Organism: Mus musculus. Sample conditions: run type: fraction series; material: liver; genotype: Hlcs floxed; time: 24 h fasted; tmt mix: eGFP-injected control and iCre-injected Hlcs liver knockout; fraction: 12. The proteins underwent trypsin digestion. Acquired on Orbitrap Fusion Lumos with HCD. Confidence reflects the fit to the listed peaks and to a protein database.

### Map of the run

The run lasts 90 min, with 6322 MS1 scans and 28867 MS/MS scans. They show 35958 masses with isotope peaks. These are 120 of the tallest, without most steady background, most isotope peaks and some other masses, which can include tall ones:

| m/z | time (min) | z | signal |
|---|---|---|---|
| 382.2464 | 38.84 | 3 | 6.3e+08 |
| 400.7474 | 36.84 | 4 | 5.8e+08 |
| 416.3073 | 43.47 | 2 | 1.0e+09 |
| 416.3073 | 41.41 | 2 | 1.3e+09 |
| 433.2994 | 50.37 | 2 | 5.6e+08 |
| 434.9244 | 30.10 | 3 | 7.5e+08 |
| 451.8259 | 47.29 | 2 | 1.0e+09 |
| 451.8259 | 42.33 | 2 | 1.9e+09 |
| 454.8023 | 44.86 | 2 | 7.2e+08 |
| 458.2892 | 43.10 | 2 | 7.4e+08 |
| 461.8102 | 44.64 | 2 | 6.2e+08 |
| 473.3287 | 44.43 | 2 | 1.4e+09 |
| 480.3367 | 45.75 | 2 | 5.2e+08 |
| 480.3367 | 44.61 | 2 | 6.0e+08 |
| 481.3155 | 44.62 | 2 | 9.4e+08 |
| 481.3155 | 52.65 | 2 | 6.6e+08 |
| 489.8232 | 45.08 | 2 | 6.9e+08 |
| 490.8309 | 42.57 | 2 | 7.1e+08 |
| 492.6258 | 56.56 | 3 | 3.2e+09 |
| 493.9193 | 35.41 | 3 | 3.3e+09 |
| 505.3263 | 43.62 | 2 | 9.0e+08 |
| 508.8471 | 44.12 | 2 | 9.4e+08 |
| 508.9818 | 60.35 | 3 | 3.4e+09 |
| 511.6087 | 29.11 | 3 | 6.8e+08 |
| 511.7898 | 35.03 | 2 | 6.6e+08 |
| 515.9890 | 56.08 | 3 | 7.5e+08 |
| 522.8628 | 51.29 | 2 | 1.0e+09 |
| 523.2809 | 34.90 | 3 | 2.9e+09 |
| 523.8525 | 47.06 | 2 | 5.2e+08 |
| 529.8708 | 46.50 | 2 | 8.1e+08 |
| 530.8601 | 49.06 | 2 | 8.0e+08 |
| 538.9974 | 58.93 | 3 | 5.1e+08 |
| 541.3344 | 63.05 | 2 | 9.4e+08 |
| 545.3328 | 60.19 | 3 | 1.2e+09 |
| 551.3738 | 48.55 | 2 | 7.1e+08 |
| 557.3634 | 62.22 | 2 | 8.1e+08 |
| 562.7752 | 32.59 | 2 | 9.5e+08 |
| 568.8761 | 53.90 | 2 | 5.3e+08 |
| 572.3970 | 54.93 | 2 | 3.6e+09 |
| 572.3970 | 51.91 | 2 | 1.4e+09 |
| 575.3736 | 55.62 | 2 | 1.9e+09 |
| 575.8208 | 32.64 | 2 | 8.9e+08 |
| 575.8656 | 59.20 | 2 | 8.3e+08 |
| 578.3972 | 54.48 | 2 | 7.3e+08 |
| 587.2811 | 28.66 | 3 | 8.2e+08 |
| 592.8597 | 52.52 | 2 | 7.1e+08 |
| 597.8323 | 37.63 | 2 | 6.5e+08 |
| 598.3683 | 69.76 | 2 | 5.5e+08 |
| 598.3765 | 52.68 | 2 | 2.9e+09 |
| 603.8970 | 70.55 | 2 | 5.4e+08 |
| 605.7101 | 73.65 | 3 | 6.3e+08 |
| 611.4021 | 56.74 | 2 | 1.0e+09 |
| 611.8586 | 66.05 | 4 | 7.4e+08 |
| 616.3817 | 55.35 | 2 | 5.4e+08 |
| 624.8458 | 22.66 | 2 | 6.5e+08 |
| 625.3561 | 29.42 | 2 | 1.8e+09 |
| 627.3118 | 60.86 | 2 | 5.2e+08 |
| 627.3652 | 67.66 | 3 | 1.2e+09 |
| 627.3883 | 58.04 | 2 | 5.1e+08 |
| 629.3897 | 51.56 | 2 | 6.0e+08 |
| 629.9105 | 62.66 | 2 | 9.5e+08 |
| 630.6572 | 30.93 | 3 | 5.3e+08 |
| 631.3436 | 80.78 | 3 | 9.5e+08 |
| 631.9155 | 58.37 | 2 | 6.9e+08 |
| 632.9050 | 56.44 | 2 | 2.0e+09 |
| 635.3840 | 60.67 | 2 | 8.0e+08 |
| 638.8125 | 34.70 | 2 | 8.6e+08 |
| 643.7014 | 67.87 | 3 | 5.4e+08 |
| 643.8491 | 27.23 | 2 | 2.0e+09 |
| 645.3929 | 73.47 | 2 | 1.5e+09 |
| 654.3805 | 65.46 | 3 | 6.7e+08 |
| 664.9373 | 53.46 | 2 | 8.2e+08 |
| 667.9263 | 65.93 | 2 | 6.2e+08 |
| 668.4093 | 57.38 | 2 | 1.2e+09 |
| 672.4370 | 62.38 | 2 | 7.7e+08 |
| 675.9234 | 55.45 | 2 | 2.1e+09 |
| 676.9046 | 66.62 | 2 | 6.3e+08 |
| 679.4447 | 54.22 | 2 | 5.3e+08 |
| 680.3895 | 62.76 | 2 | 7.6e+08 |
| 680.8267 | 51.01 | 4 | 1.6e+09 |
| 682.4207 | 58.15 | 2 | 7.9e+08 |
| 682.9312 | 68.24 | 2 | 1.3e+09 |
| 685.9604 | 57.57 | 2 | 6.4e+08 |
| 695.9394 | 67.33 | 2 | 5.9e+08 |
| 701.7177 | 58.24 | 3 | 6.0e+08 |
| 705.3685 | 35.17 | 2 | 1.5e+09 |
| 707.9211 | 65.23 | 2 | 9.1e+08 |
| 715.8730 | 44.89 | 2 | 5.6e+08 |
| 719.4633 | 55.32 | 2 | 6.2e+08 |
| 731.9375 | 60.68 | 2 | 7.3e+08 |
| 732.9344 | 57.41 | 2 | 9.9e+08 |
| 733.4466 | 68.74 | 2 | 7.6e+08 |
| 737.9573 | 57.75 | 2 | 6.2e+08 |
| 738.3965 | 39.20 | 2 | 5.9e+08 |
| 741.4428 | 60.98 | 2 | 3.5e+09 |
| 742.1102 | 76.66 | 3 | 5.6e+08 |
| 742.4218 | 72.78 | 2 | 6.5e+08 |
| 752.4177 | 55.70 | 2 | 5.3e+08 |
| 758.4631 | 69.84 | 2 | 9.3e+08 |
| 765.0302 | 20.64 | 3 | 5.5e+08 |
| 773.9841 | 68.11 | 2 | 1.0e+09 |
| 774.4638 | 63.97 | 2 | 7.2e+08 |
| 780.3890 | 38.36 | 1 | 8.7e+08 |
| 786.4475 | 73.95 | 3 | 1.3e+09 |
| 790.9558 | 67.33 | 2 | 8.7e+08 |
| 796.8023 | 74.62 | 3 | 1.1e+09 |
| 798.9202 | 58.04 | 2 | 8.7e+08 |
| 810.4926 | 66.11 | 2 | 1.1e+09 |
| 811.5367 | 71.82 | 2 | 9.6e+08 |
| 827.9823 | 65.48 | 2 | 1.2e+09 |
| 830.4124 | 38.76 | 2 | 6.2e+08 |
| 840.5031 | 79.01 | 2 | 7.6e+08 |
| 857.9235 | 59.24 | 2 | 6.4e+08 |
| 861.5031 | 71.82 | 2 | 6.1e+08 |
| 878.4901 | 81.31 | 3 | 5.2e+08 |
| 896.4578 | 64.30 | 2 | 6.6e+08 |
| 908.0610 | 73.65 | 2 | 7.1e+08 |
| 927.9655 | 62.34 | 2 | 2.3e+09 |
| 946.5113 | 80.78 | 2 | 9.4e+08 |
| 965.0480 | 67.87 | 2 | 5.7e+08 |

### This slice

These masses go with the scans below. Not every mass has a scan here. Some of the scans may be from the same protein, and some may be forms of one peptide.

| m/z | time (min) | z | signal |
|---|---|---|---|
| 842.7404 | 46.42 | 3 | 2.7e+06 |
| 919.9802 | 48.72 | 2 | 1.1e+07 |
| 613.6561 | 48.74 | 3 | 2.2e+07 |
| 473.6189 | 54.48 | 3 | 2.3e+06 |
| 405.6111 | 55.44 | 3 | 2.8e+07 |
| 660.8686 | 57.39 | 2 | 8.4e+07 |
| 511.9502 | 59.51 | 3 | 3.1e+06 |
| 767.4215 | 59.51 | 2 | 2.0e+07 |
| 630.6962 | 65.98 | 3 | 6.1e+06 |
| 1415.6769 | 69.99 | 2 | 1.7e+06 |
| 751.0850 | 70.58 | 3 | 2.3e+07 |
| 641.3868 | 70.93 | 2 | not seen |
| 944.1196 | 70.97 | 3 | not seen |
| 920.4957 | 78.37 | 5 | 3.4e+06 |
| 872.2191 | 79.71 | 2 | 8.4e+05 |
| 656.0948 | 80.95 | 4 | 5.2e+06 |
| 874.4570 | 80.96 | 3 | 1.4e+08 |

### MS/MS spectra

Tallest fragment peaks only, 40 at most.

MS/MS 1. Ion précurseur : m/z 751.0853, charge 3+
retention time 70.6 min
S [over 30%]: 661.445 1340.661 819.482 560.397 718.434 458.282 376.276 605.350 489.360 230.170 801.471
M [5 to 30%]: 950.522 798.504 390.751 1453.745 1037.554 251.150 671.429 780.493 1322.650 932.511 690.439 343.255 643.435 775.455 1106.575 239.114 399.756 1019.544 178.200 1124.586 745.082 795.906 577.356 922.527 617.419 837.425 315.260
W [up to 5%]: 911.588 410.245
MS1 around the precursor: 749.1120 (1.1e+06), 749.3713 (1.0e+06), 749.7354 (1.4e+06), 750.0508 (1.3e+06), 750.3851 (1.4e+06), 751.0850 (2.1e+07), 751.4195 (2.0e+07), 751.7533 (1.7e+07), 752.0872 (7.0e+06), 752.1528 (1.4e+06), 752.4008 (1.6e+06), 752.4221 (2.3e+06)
Peak assignments:
ion	m/z
whole tag	230.170
int HT	239.114
int LH	251.150
a1	315.260
b1	343.255
y1	376.276
y5-H2O(2+)	390.751
y5(2+)	399.756
b2	458.282
y2	489.360
y3	560.397
a3	577.356
b3	605.350
y4-H2O	643.435
y4	661.445
a4	690.439
b4	718.434
parent-H2O(3+)	745.082
y5-H2O	780.493
b12(2+)	795.906
y5	798.504
b5-H2O	801.471
b5	819.482
b13-H2O(2+)	837.425
y6	911.588
a6	922.527
b6-H2O	932.511
b6	950.522
b7-H2O	1019.544
b7	1037.554
b8-H2O	1106.575
b8	1124.586
b10-H2O	1322.650
b10	1340.661
b11	1453.745
Best candidate: [+229.1629]-LDFLTMSSTDLHTALK[+229.1629]
P(correct): 0.99
Other candidates: none

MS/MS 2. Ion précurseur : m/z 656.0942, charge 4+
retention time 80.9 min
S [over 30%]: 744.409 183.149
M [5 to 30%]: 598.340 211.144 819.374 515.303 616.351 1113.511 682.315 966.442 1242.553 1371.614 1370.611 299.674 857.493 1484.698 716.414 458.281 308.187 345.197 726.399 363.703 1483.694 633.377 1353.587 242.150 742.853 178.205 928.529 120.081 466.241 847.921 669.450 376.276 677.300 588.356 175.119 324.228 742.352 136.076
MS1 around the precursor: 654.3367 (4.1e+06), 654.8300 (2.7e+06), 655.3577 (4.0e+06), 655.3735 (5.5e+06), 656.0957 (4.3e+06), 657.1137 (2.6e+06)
Peak assignments:
ion	m/z
imm. F	120.081
imm. Y	136.076
y1	175.119
int PI-CO	183.149
int PI	211.144
int QL	242.150
int PII	324.228
b1	345.197
b2	458.281
y3	466.241
b3	515.303
a4	588.356
b4-H2O	598.340
b4	616.351
y10-NH3(2+)	677.300
y5	682.315
a5	716.414
b5-H2O	726.399
y11(2+)	742.352
y11(2+) isotope	742.853
b5	744.409
y6	819.374
b6	857.493
b7	928.529
y7	966.442
y8	1113.511
y9	1242.553
y10-NH3	1353.587
y10	1370.611
y10 isotope	1371.614
y11	1483.694
y11 isotope	1484.698
Best candidate: [+229.1629]-DLGTQLAPIIQEFFHSEQYR
P(correct): 0.99
Other candidates: none

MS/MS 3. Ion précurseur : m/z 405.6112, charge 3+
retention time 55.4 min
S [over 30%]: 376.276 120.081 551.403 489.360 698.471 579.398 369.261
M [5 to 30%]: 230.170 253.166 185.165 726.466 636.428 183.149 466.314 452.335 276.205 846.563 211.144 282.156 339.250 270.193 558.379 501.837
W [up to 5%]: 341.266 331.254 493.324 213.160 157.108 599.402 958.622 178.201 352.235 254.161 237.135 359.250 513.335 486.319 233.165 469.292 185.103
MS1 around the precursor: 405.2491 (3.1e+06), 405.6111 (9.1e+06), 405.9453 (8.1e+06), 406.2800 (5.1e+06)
Peak assignments:
ion	m/z
imm. F	120.081
int PL-CO	183.149
a2	185.165
int PL	211.144
b2	213.160
whole tag	230.170
int RP	254.161
int IR	270.193
a3	341.266
b3-NH3	352.235
y1-NH3	359.250
b3	369.261
y1	376.276
b4	466.314
y2	489.360
y6-NH3(2+)	493.324
y6(2+)	501.837
a5	551.403
y7(2+)	558.379
b5	579.398
y3	636.428
a6	698.471
b6	726.466
y5	846.563
Best candidate: VIRPLFLK[+229.1629]
P(correct): 0.99
Other candidates: none

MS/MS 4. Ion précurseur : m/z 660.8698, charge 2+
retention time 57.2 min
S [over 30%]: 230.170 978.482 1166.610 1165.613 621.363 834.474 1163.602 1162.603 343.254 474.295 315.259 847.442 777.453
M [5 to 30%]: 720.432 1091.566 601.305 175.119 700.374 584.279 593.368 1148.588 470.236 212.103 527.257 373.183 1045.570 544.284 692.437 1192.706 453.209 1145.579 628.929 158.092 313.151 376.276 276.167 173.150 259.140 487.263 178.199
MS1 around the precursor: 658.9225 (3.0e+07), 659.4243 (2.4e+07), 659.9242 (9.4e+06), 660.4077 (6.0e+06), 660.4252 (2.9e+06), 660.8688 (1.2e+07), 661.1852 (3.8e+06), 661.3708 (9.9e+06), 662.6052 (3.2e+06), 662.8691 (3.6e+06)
Peak assignments:
ion	m/z
y1-NH3	158.092
y1	175.119
int PN	212.103
whole tag	230.170
y2-NH3	259.140
y2	276.167
int PNT	313.151
a1	315.259
b1	343.254
y3-NH3	373.183
y4-NH3	470.236
b2	474.295
y4	487.263
y5-NH3	527.257
y5	544.284
y6-NH3	584.279
a3	593.368
y6	601.305
b3	621.363
a4	692.437
y7	700.374
b4	720.432
b5	777.453
b6	834.474
y8	847.442
y9	978.482
b8	1045.570
Best candidate: [+229.1629]-IMFVGGPNTR
P(correct): 0.99
Other candidates: none

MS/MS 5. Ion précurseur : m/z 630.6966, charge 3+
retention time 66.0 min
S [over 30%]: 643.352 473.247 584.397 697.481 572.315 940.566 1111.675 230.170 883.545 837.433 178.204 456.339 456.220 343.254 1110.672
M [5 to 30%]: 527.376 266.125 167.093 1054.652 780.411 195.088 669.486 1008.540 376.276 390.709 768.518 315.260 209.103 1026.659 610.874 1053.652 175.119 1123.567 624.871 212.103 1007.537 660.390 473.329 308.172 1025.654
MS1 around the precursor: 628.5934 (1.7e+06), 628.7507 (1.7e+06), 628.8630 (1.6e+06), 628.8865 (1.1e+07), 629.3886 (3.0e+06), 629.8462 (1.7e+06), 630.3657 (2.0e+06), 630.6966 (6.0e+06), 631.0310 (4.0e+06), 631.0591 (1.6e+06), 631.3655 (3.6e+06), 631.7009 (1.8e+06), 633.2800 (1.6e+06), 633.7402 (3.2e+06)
Peak assignments:
ion	m/z
int GH-CO	167.093
y1	175.119
int GH	195.088
int HA	209.103
int PN	212.103
whole tag	230.170
int GHA	266.125
int LGH	308.172
a1	315.260
b1	343.254
y7(2+)	390.709
y4-NH3	456.220
b2	456.339
y4	473.247
b3	527.376
y5	572.315
b4	584.397
y6	643.352
a5	669.486
b5	697.481
b6	768.518
y7	780.411
y8	837.433
b7	883.545
b8	940.566
y10	1007.537
a9	1025.654
b9	1053.652
b10	1110.672
Best candidate: [+229.1629]-LLAGLADGLGHAVPNSR
P(correct): 0.99
Other candidates: none

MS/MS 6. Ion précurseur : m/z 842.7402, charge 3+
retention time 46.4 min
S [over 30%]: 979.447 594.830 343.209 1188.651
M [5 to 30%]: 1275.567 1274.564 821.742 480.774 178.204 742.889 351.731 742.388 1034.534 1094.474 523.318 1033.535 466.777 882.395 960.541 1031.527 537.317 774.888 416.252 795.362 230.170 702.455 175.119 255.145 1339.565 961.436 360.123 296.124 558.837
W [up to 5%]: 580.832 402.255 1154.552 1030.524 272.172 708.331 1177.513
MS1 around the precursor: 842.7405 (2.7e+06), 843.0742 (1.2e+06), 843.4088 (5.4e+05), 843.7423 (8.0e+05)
Peak assignments:
ion	m/z
y1	175.119
whole tag	230.170
y2-NH3	255.145
y2	272.172
y3	343.209
b2(2+)	351.731
int DPM[+15.9949]	360.123
b3(2+)	416.252
b4(2+)	480.774
b5(2+)	537.317
b6(2+)	594.830
b2	702.455
y6	708.331
y7	795.362
y8	882.395
b4	960.541
y9-H2O	961.436
y9	979.447
y10	1094.474
y11-CH4SO	1177.513
b6	1188.651
y12-CH4SO	1274.564
y12-CH4SO isotope	1275.567
Best candidate: [+229.1629]-K[+229.1629]DEELDPM[+15.9949]DPSSYSDAPR
P(correct): 0.99
Other candidates: none

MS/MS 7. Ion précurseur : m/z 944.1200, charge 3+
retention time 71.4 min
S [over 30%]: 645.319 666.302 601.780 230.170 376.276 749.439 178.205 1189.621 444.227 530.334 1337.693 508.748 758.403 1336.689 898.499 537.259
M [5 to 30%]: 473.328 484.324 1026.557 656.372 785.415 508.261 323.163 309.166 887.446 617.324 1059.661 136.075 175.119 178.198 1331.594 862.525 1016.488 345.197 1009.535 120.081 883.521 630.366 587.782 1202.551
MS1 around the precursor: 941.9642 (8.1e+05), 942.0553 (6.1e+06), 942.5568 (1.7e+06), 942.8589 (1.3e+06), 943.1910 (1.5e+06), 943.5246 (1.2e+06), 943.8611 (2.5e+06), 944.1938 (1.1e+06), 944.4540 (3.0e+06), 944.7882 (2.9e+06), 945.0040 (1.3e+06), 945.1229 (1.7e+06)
Peak assignments:
ion	m/z
imm. F	120.081
imm. Y	136.075
y1	175.119
whole tag	230.170
b3(2+)	323.163
b1	345.197
b5(2+)	444.227
y4-CH4SO	484.324
b2	508.261
b6(2+)	508.748
b7(2+)	537.259
b8(2+)	601.780
a3	617.324
b3	645.319
y6-CH4SO	656.372
b9(2+)	666.302
b4	758.403
y7-CH4SO	785.415
b5	887.446
y8-CH4SO	898.499
b6	1016.488
y9-CH4SO	1026.557
y10-CH4SO	1189.621
b8	1202.551
b9	1331.594
y11-CH4SO	1336.689
y11-CH4SO isotope	1337.693
Best candidate: [+229.1629]-DYHIEEGEEVFYQLEGDM[+15.9949]ILR
P(correct): 0.99
Other candidates: none

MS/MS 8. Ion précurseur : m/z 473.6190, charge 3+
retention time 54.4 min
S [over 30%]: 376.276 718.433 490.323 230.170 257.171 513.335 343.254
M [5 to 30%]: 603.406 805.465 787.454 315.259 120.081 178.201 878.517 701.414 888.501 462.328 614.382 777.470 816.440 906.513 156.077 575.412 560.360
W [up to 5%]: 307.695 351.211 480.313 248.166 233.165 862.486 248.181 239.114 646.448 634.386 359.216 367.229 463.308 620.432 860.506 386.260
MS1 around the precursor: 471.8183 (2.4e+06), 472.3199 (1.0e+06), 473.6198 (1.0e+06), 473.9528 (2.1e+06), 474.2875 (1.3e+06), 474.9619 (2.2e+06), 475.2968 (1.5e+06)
Peak assignments:
ion	m/z
whole tag	230.170
b3(2+)	307.695
b4(2+)	351.211
b1	359.216
y1	376.276
y3	603.406
b3	614.382
b4	701.414
y4	718.433
y5-H2O	787.454
y5	805.465
b5	816.440
Best candidate: [+229.1629]-ERVSDVQK[+229.1629]
P(correct): 0.30
Other candidates: something unlisted (confidence 0.70)

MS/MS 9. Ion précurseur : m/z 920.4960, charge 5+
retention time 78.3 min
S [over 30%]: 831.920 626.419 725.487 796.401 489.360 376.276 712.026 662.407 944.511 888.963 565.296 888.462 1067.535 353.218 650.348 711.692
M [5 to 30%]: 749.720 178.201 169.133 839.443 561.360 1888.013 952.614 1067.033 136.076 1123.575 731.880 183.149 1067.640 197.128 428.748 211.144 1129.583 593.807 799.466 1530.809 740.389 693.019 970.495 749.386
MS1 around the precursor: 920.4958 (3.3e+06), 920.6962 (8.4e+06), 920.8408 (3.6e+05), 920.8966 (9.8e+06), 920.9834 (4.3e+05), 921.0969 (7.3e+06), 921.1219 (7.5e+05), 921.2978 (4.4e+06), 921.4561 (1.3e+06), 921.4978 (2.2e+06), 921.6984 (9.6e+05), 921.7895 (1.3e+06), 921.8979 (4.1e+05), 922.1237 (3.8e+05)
Peak assignments:
ion	m/z
imm. Y	136.076
int PV-CO	169.133
int IP-CO	183.149
int PV	197.128
int IP	211.144
int PVVG	353.218
y1	376.276
b6(2+)	428.748
y2	489.360
b3	561.360
b9(2+)	565.296
b10(2+)	593.807
y3	626.419
b11(2+)	650.348
b4	662.407
b18(3+)	711.692
b18(3+) isotope	712.026
y4	725.487
b12(2+)	731.880
b19(3+)	749.386
b19(3+) isotope	749.720
b13(2+)	796.401
b5	799.466
b14(2+)	831.920
y12(2+)	839.443
b15(2+)	888.462
b15(2+) isotope	888.963
y14(2+)	944.511
y6	952.614
b18(2+)	1067.033
b18(2+) isotope	1067.535
y7	1067.640
b19(2+)	1123.575
b9	1129.583
y11	1530.809
y14	1888.013
Best candidate: [+229.1629]-AFITHGGTN[+0.9840]GIYEAIYHGIPVVGIPLFGDQYDNIVHLK[+229.1629]
P(correct): 0.95
Other candidates: none

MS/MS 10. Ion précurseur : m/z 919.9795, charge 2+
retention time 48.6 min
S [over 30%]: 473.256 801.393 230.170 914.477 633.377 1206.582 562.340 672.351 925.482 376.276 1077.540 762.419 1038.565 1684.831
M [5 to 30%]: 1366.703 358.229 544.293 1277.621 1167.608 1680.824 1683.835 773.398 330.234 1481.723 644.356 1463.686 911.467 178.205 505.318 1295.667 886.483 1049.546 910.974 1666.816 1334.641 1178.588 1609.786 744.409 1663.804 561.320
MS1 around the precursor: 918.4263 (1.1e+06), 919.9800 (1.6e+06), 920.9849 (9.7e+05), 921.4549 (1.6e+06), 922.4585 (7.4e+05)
Peak assignments:
ion	m/z
whole tag	230.170
a1	330.234
b1	358.229
y1	376.276
b2	473.256
y2	505.318
b3	544.293
y3	562.340
y4	633.377
a4	644.356
b4	672.351
y5-H2O	744.409
y5	762.419
a5	773.398
b5	801.393
a6	886.483
parent-H2O(2+)	910.974
parent-NH3(2+)	911.467
b6	914.477
y6	925.482
y7	1038.565
a7	1049.546
b7	1077.540
y8	1167.608
a8	1178.588
b8	1206.582
b9	1277.621
y9	1295.667
b10	1334.641
y10	1366.703
b11	1463.686
y11	1481.723
Best candidate: [+229.1629]-QDAQELYEAGEK[+229.1629]
P(correct): 0.99
Other candidates: none

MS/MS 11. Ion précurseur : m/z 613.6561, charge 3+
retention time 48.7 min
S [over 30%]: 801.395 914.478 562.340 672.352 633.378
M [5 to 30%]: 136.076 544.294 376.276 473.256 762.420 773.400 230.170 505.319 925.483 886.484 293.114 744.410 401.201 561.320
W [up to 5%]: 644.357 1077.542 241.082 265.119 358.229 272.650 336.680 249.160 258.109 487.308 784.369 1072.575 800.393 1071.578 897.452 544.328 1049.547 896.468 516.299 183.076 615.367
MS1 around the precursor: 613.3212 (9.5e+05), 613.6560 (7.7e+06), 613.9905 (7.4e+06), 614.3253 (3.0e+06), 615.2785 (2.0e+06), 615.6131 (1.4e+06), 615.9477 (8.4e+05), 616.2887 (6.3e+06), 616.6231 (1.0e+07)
Same neutral mass as scan 10, at another charge and at about the same time. The peaks in common include that scan's b6, b7, y1, y2, y3, y4, y5 and y6.
Peak assignments:
ion	m/z
imm. Y	136.076
whole tag	230.170
int QE	258.109
int YE-CO	265.119
int YE	293.114
b1	358.229
y1	376.276
b2	473.256
y2-H2O	487.308
y2	505.319
a3	516.299
b3	544.294
y3-H2O	544.328
y3	562.340
y4-H2O	615.367
y4	633.378
a4	644.357
b4	672.352
y5-H2O	744.410
y5	762.420
a5	773.400
b5-NH3	784.369
b5	801.395
a6	886.484
b6-H2O	896.468
b6-NH3	897.452
b6	914.478
y6	925.483
a7	1049.547
b7	1077.542
Best candidate: [+229.1629]-QDAQELYEAGEK[+229.1629]
P(correct): 0.99
Other candidates: none

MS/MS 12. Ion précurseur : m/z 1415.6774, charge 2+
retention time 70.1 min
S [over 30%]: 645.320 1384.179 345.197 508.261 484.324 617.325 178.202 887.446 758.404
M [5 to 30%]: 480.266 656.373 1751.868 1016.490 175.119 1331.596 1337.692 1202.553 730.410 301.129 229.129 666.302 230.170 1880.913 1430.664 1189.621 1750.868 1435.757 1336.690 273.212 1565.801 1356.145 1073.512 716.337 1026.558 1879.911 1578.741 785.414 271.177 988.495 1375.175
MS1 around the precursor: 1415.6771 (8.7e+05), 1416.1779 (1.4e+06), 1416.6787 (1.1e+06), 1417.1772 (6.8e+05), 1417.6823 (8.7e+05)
Same neutral mass as scan 7, at another charge. Shared peaks include that scan's b2, b3, b4, b5, b6, b8, b9 and y1.
Peak assignments:
ion	m/z
y1	175.119
whole tag	230.170
y2-NH3	271.177
int YH	301.129
b1	345.197
a2	480.266
y4-CH4SO	484.324
b2	508.261
a3	617.325
b3	645.320
y6-CH4SO	656.373
a4	730.410
b4	758.404
y7-CH4SO	785.414
b5	887.446
a6	988.495
b6	1016.490
y9-CH4SO	1026.558
b7	1073.512
y10-CH4SO	1189.621
b8	1202.553
b9	1331.596
y11-CH4SO	1336.690
b10	1430.664
y12-CH4SO	1435.757
y15-CH4SO	1750.868
y15-CH4SO isotope	1751.868
y16-CH4SO	1879.911
y16-CH4SO isotope	1880.913
Best candidate: [+229.1629]-DYHIEEGEEVFYQLEGDM[+15.9949]ILR
P(correct): 0.99
Other candidates: none

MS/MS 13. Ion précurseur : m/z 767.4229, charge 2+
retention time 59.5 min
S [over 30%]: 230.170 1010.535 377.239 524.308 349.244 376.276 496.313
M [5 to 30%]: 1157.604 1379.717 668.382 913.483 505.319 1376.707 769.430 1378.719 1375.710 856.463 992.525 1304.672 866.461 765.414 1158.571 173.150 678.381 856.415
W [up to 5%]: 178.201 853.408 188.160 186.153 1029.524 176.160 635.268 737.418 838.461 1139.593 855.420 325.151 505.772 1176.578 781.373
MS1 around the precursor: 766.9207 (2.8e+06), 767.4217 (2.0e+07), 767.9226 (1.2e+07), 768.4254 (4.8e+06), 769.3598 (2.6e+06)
Peak assignments:
ion	m/z
whole tag	230.170
a1	349.244
y1	376.276
b1	377.239
a2	496.313
y2	505.319
y7(2+)	505.772
b2	524.308
int PGSTYE	635.268
y3	668.382
b4	678.381
a5	737.418
b5	765.414
y4	769.430
a6	838.461
y5	856.463
b6	866.461
y6	913.483
y7-H2O	992.525
y7	1010.535
b7	1029.524
y8-H2O	1139.593
y8	1157.604
b8	1158.571
Best candidate: [+229.1629]-FFPGSTYEK[+229.1629]
P(correct): 0.99
Other candidates: none

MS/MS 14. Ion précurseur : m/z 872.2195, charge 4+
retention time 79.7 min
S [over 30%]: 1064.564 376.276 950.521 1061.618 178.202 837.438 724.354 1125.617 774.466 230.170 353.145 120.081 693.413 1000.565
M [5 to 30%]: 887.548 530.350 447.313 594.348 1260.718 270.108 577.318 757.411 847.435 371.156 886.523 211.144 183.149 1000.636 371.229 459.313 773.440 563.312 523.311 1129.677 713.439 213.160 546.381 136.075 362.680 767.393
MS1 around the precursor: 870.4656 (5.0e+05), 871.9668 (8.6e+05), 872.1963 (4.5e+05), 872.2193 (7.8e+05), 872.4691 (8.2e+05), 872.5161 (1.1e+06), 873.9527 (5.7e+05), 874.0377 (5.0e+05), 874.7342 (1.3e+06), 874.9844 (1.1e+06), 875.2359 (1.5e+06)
Peak assignments:
ion	m/z
imm. F	120.081
imm. Y	136.075
whole tag	230.170
b6	847.435
Best candidate: [+229.1629]-SELSSNFEQVILGLM[+15.9949]TPTVLYDVQELRR with an M+3 precursor
P(correct): 0.50
Other candidates: something unlisted (confidence 0.50)

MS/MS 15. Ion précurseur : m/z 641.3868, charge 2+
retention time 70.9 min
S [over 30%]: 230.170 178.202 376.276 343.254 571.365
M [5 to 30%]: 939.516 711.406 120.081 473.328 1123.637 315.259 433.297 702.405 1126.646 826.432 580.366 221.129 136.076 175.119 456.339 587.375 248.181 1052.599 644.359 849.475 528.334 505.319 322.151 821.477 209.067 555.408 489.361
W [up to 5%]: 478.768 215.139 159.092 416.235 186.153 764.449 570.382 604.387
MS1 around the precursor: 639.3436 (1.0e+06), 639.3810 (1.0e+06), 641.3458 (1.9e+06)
Peak assignments:
ion	m/z
imm. F	120.081
whole tag	230.170
a1	315.259
b1	343.254
y1	376.276
y2	433.297
b2	456.339
b3	571.365
y3	580.366
b4	702.405
y4	711.406
a5	821.477
y5	826.432
b5	849.475
y6	939.516
Best candidate: [+229.1629]-ILDMFGK[+229.1629]
P(correct): 0.50
Other candidates: [+229.1629]-LLDMFGK[+229.1629] (confidence 0.50)
Leucine and isoleucine cannot be told apart here.

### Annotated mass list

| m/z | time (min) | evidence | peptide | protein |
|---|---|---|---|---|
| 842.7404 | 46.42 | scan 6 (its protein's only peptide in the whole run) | [+229.1629]-K[+229.1629]DEELDPM[+15.9949]DPSSYSDAPR | Pqbp1 (rests on one peptide) |
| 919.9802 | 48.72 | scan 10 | [+229.1629]-QDAQELYEAGEK[+229.1629] | Anxa4 |
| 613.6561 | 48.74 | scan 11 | [+229.1629]-QDAQELYEAGEK[+229.1629] | Anxa4 |
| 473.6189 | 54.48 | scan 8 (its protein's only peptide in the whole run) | [+229.1629]-ERVSDVQK[+229.1629] (only a guess) | Pkd2l1, if the peptide is right (rests on one peptide) |
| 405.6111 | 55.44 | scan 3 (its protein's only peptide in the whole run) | VIRPLFLK[+229.1629] | Reep6 (rests on one peptide) |
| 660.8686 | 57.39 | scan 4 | [+229.1629]-IMFVGGPNTR | Haao |
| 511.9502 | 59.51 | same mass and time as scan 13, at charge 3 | [+229.1629]-FFPGSTYEK[+229.1629] | Ugt2b34 |
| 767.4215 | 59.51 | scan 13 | [+229.1629]-FFPGSTYEK[+229.1629] | Ugt2b34 |
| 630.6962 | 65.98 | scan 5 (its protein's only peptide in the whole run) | [+229.1629]-LLAGLADGLGHAVPNSR | Mrpl50 (rests on one peptide) |
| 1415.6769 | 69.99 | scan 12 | [+229.1629]-DYHIEEGEEVFYQLEGDM[+15.9949]ILR | Haao |
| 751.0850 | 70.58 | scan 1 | [+229.1629]-LDFLTMSSTDLHTALK[+229.1629] | Ugt2b34 |
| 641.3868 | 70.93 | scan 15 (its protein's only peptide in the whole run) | [+229.1629]-ILDMFGK[+229.1629] (I or L uncertain) | Gimap4 (rests on one peptide) |
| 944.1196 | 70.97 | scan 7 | [+229.1629]-DYHIEEGEEVFYQLEGDM[+15.9949]ILR | Haao |
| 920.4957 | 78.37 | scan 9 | [+229.1629]-AFITHGGTN[+0.9840]GIYEAIYHGIPVVGIPLFGDQYDNIVHLK[+229.1629] | Ugt2b34 |
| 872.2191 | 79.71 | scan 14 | [+229.1629]-SELSSNFEQVILGLM[+15.9949]TPTVLYDVQELRR with an M+3 precursor (uncertain) | Anxa4, if the peptide is right |
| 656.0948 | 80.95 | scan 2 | [+229.1629]-DLGTQLAPIIQEFFHSEQYR | Haao |
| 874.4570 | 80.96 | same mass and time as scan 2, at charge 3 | [+229.1629]-DLGTQLAPIIQEFFHSEQYR | Haao |

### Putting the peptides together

- Scans 1, 9 and 13: 3 peptides of UDP-glucuronosyltransferase (Ugt2b34, Q8K154). These scans cover residues 177-185, 373-410 and 418-433 of its 532 residues.
- Scans 2, 4, 7 and 12: 3 peptides of 3-hydroxyanthranilate 3,4-dioxygenase (Haao, Q78JT3). These scans cover residues 34-43, 45-65 and 136-155 of its 286 residues.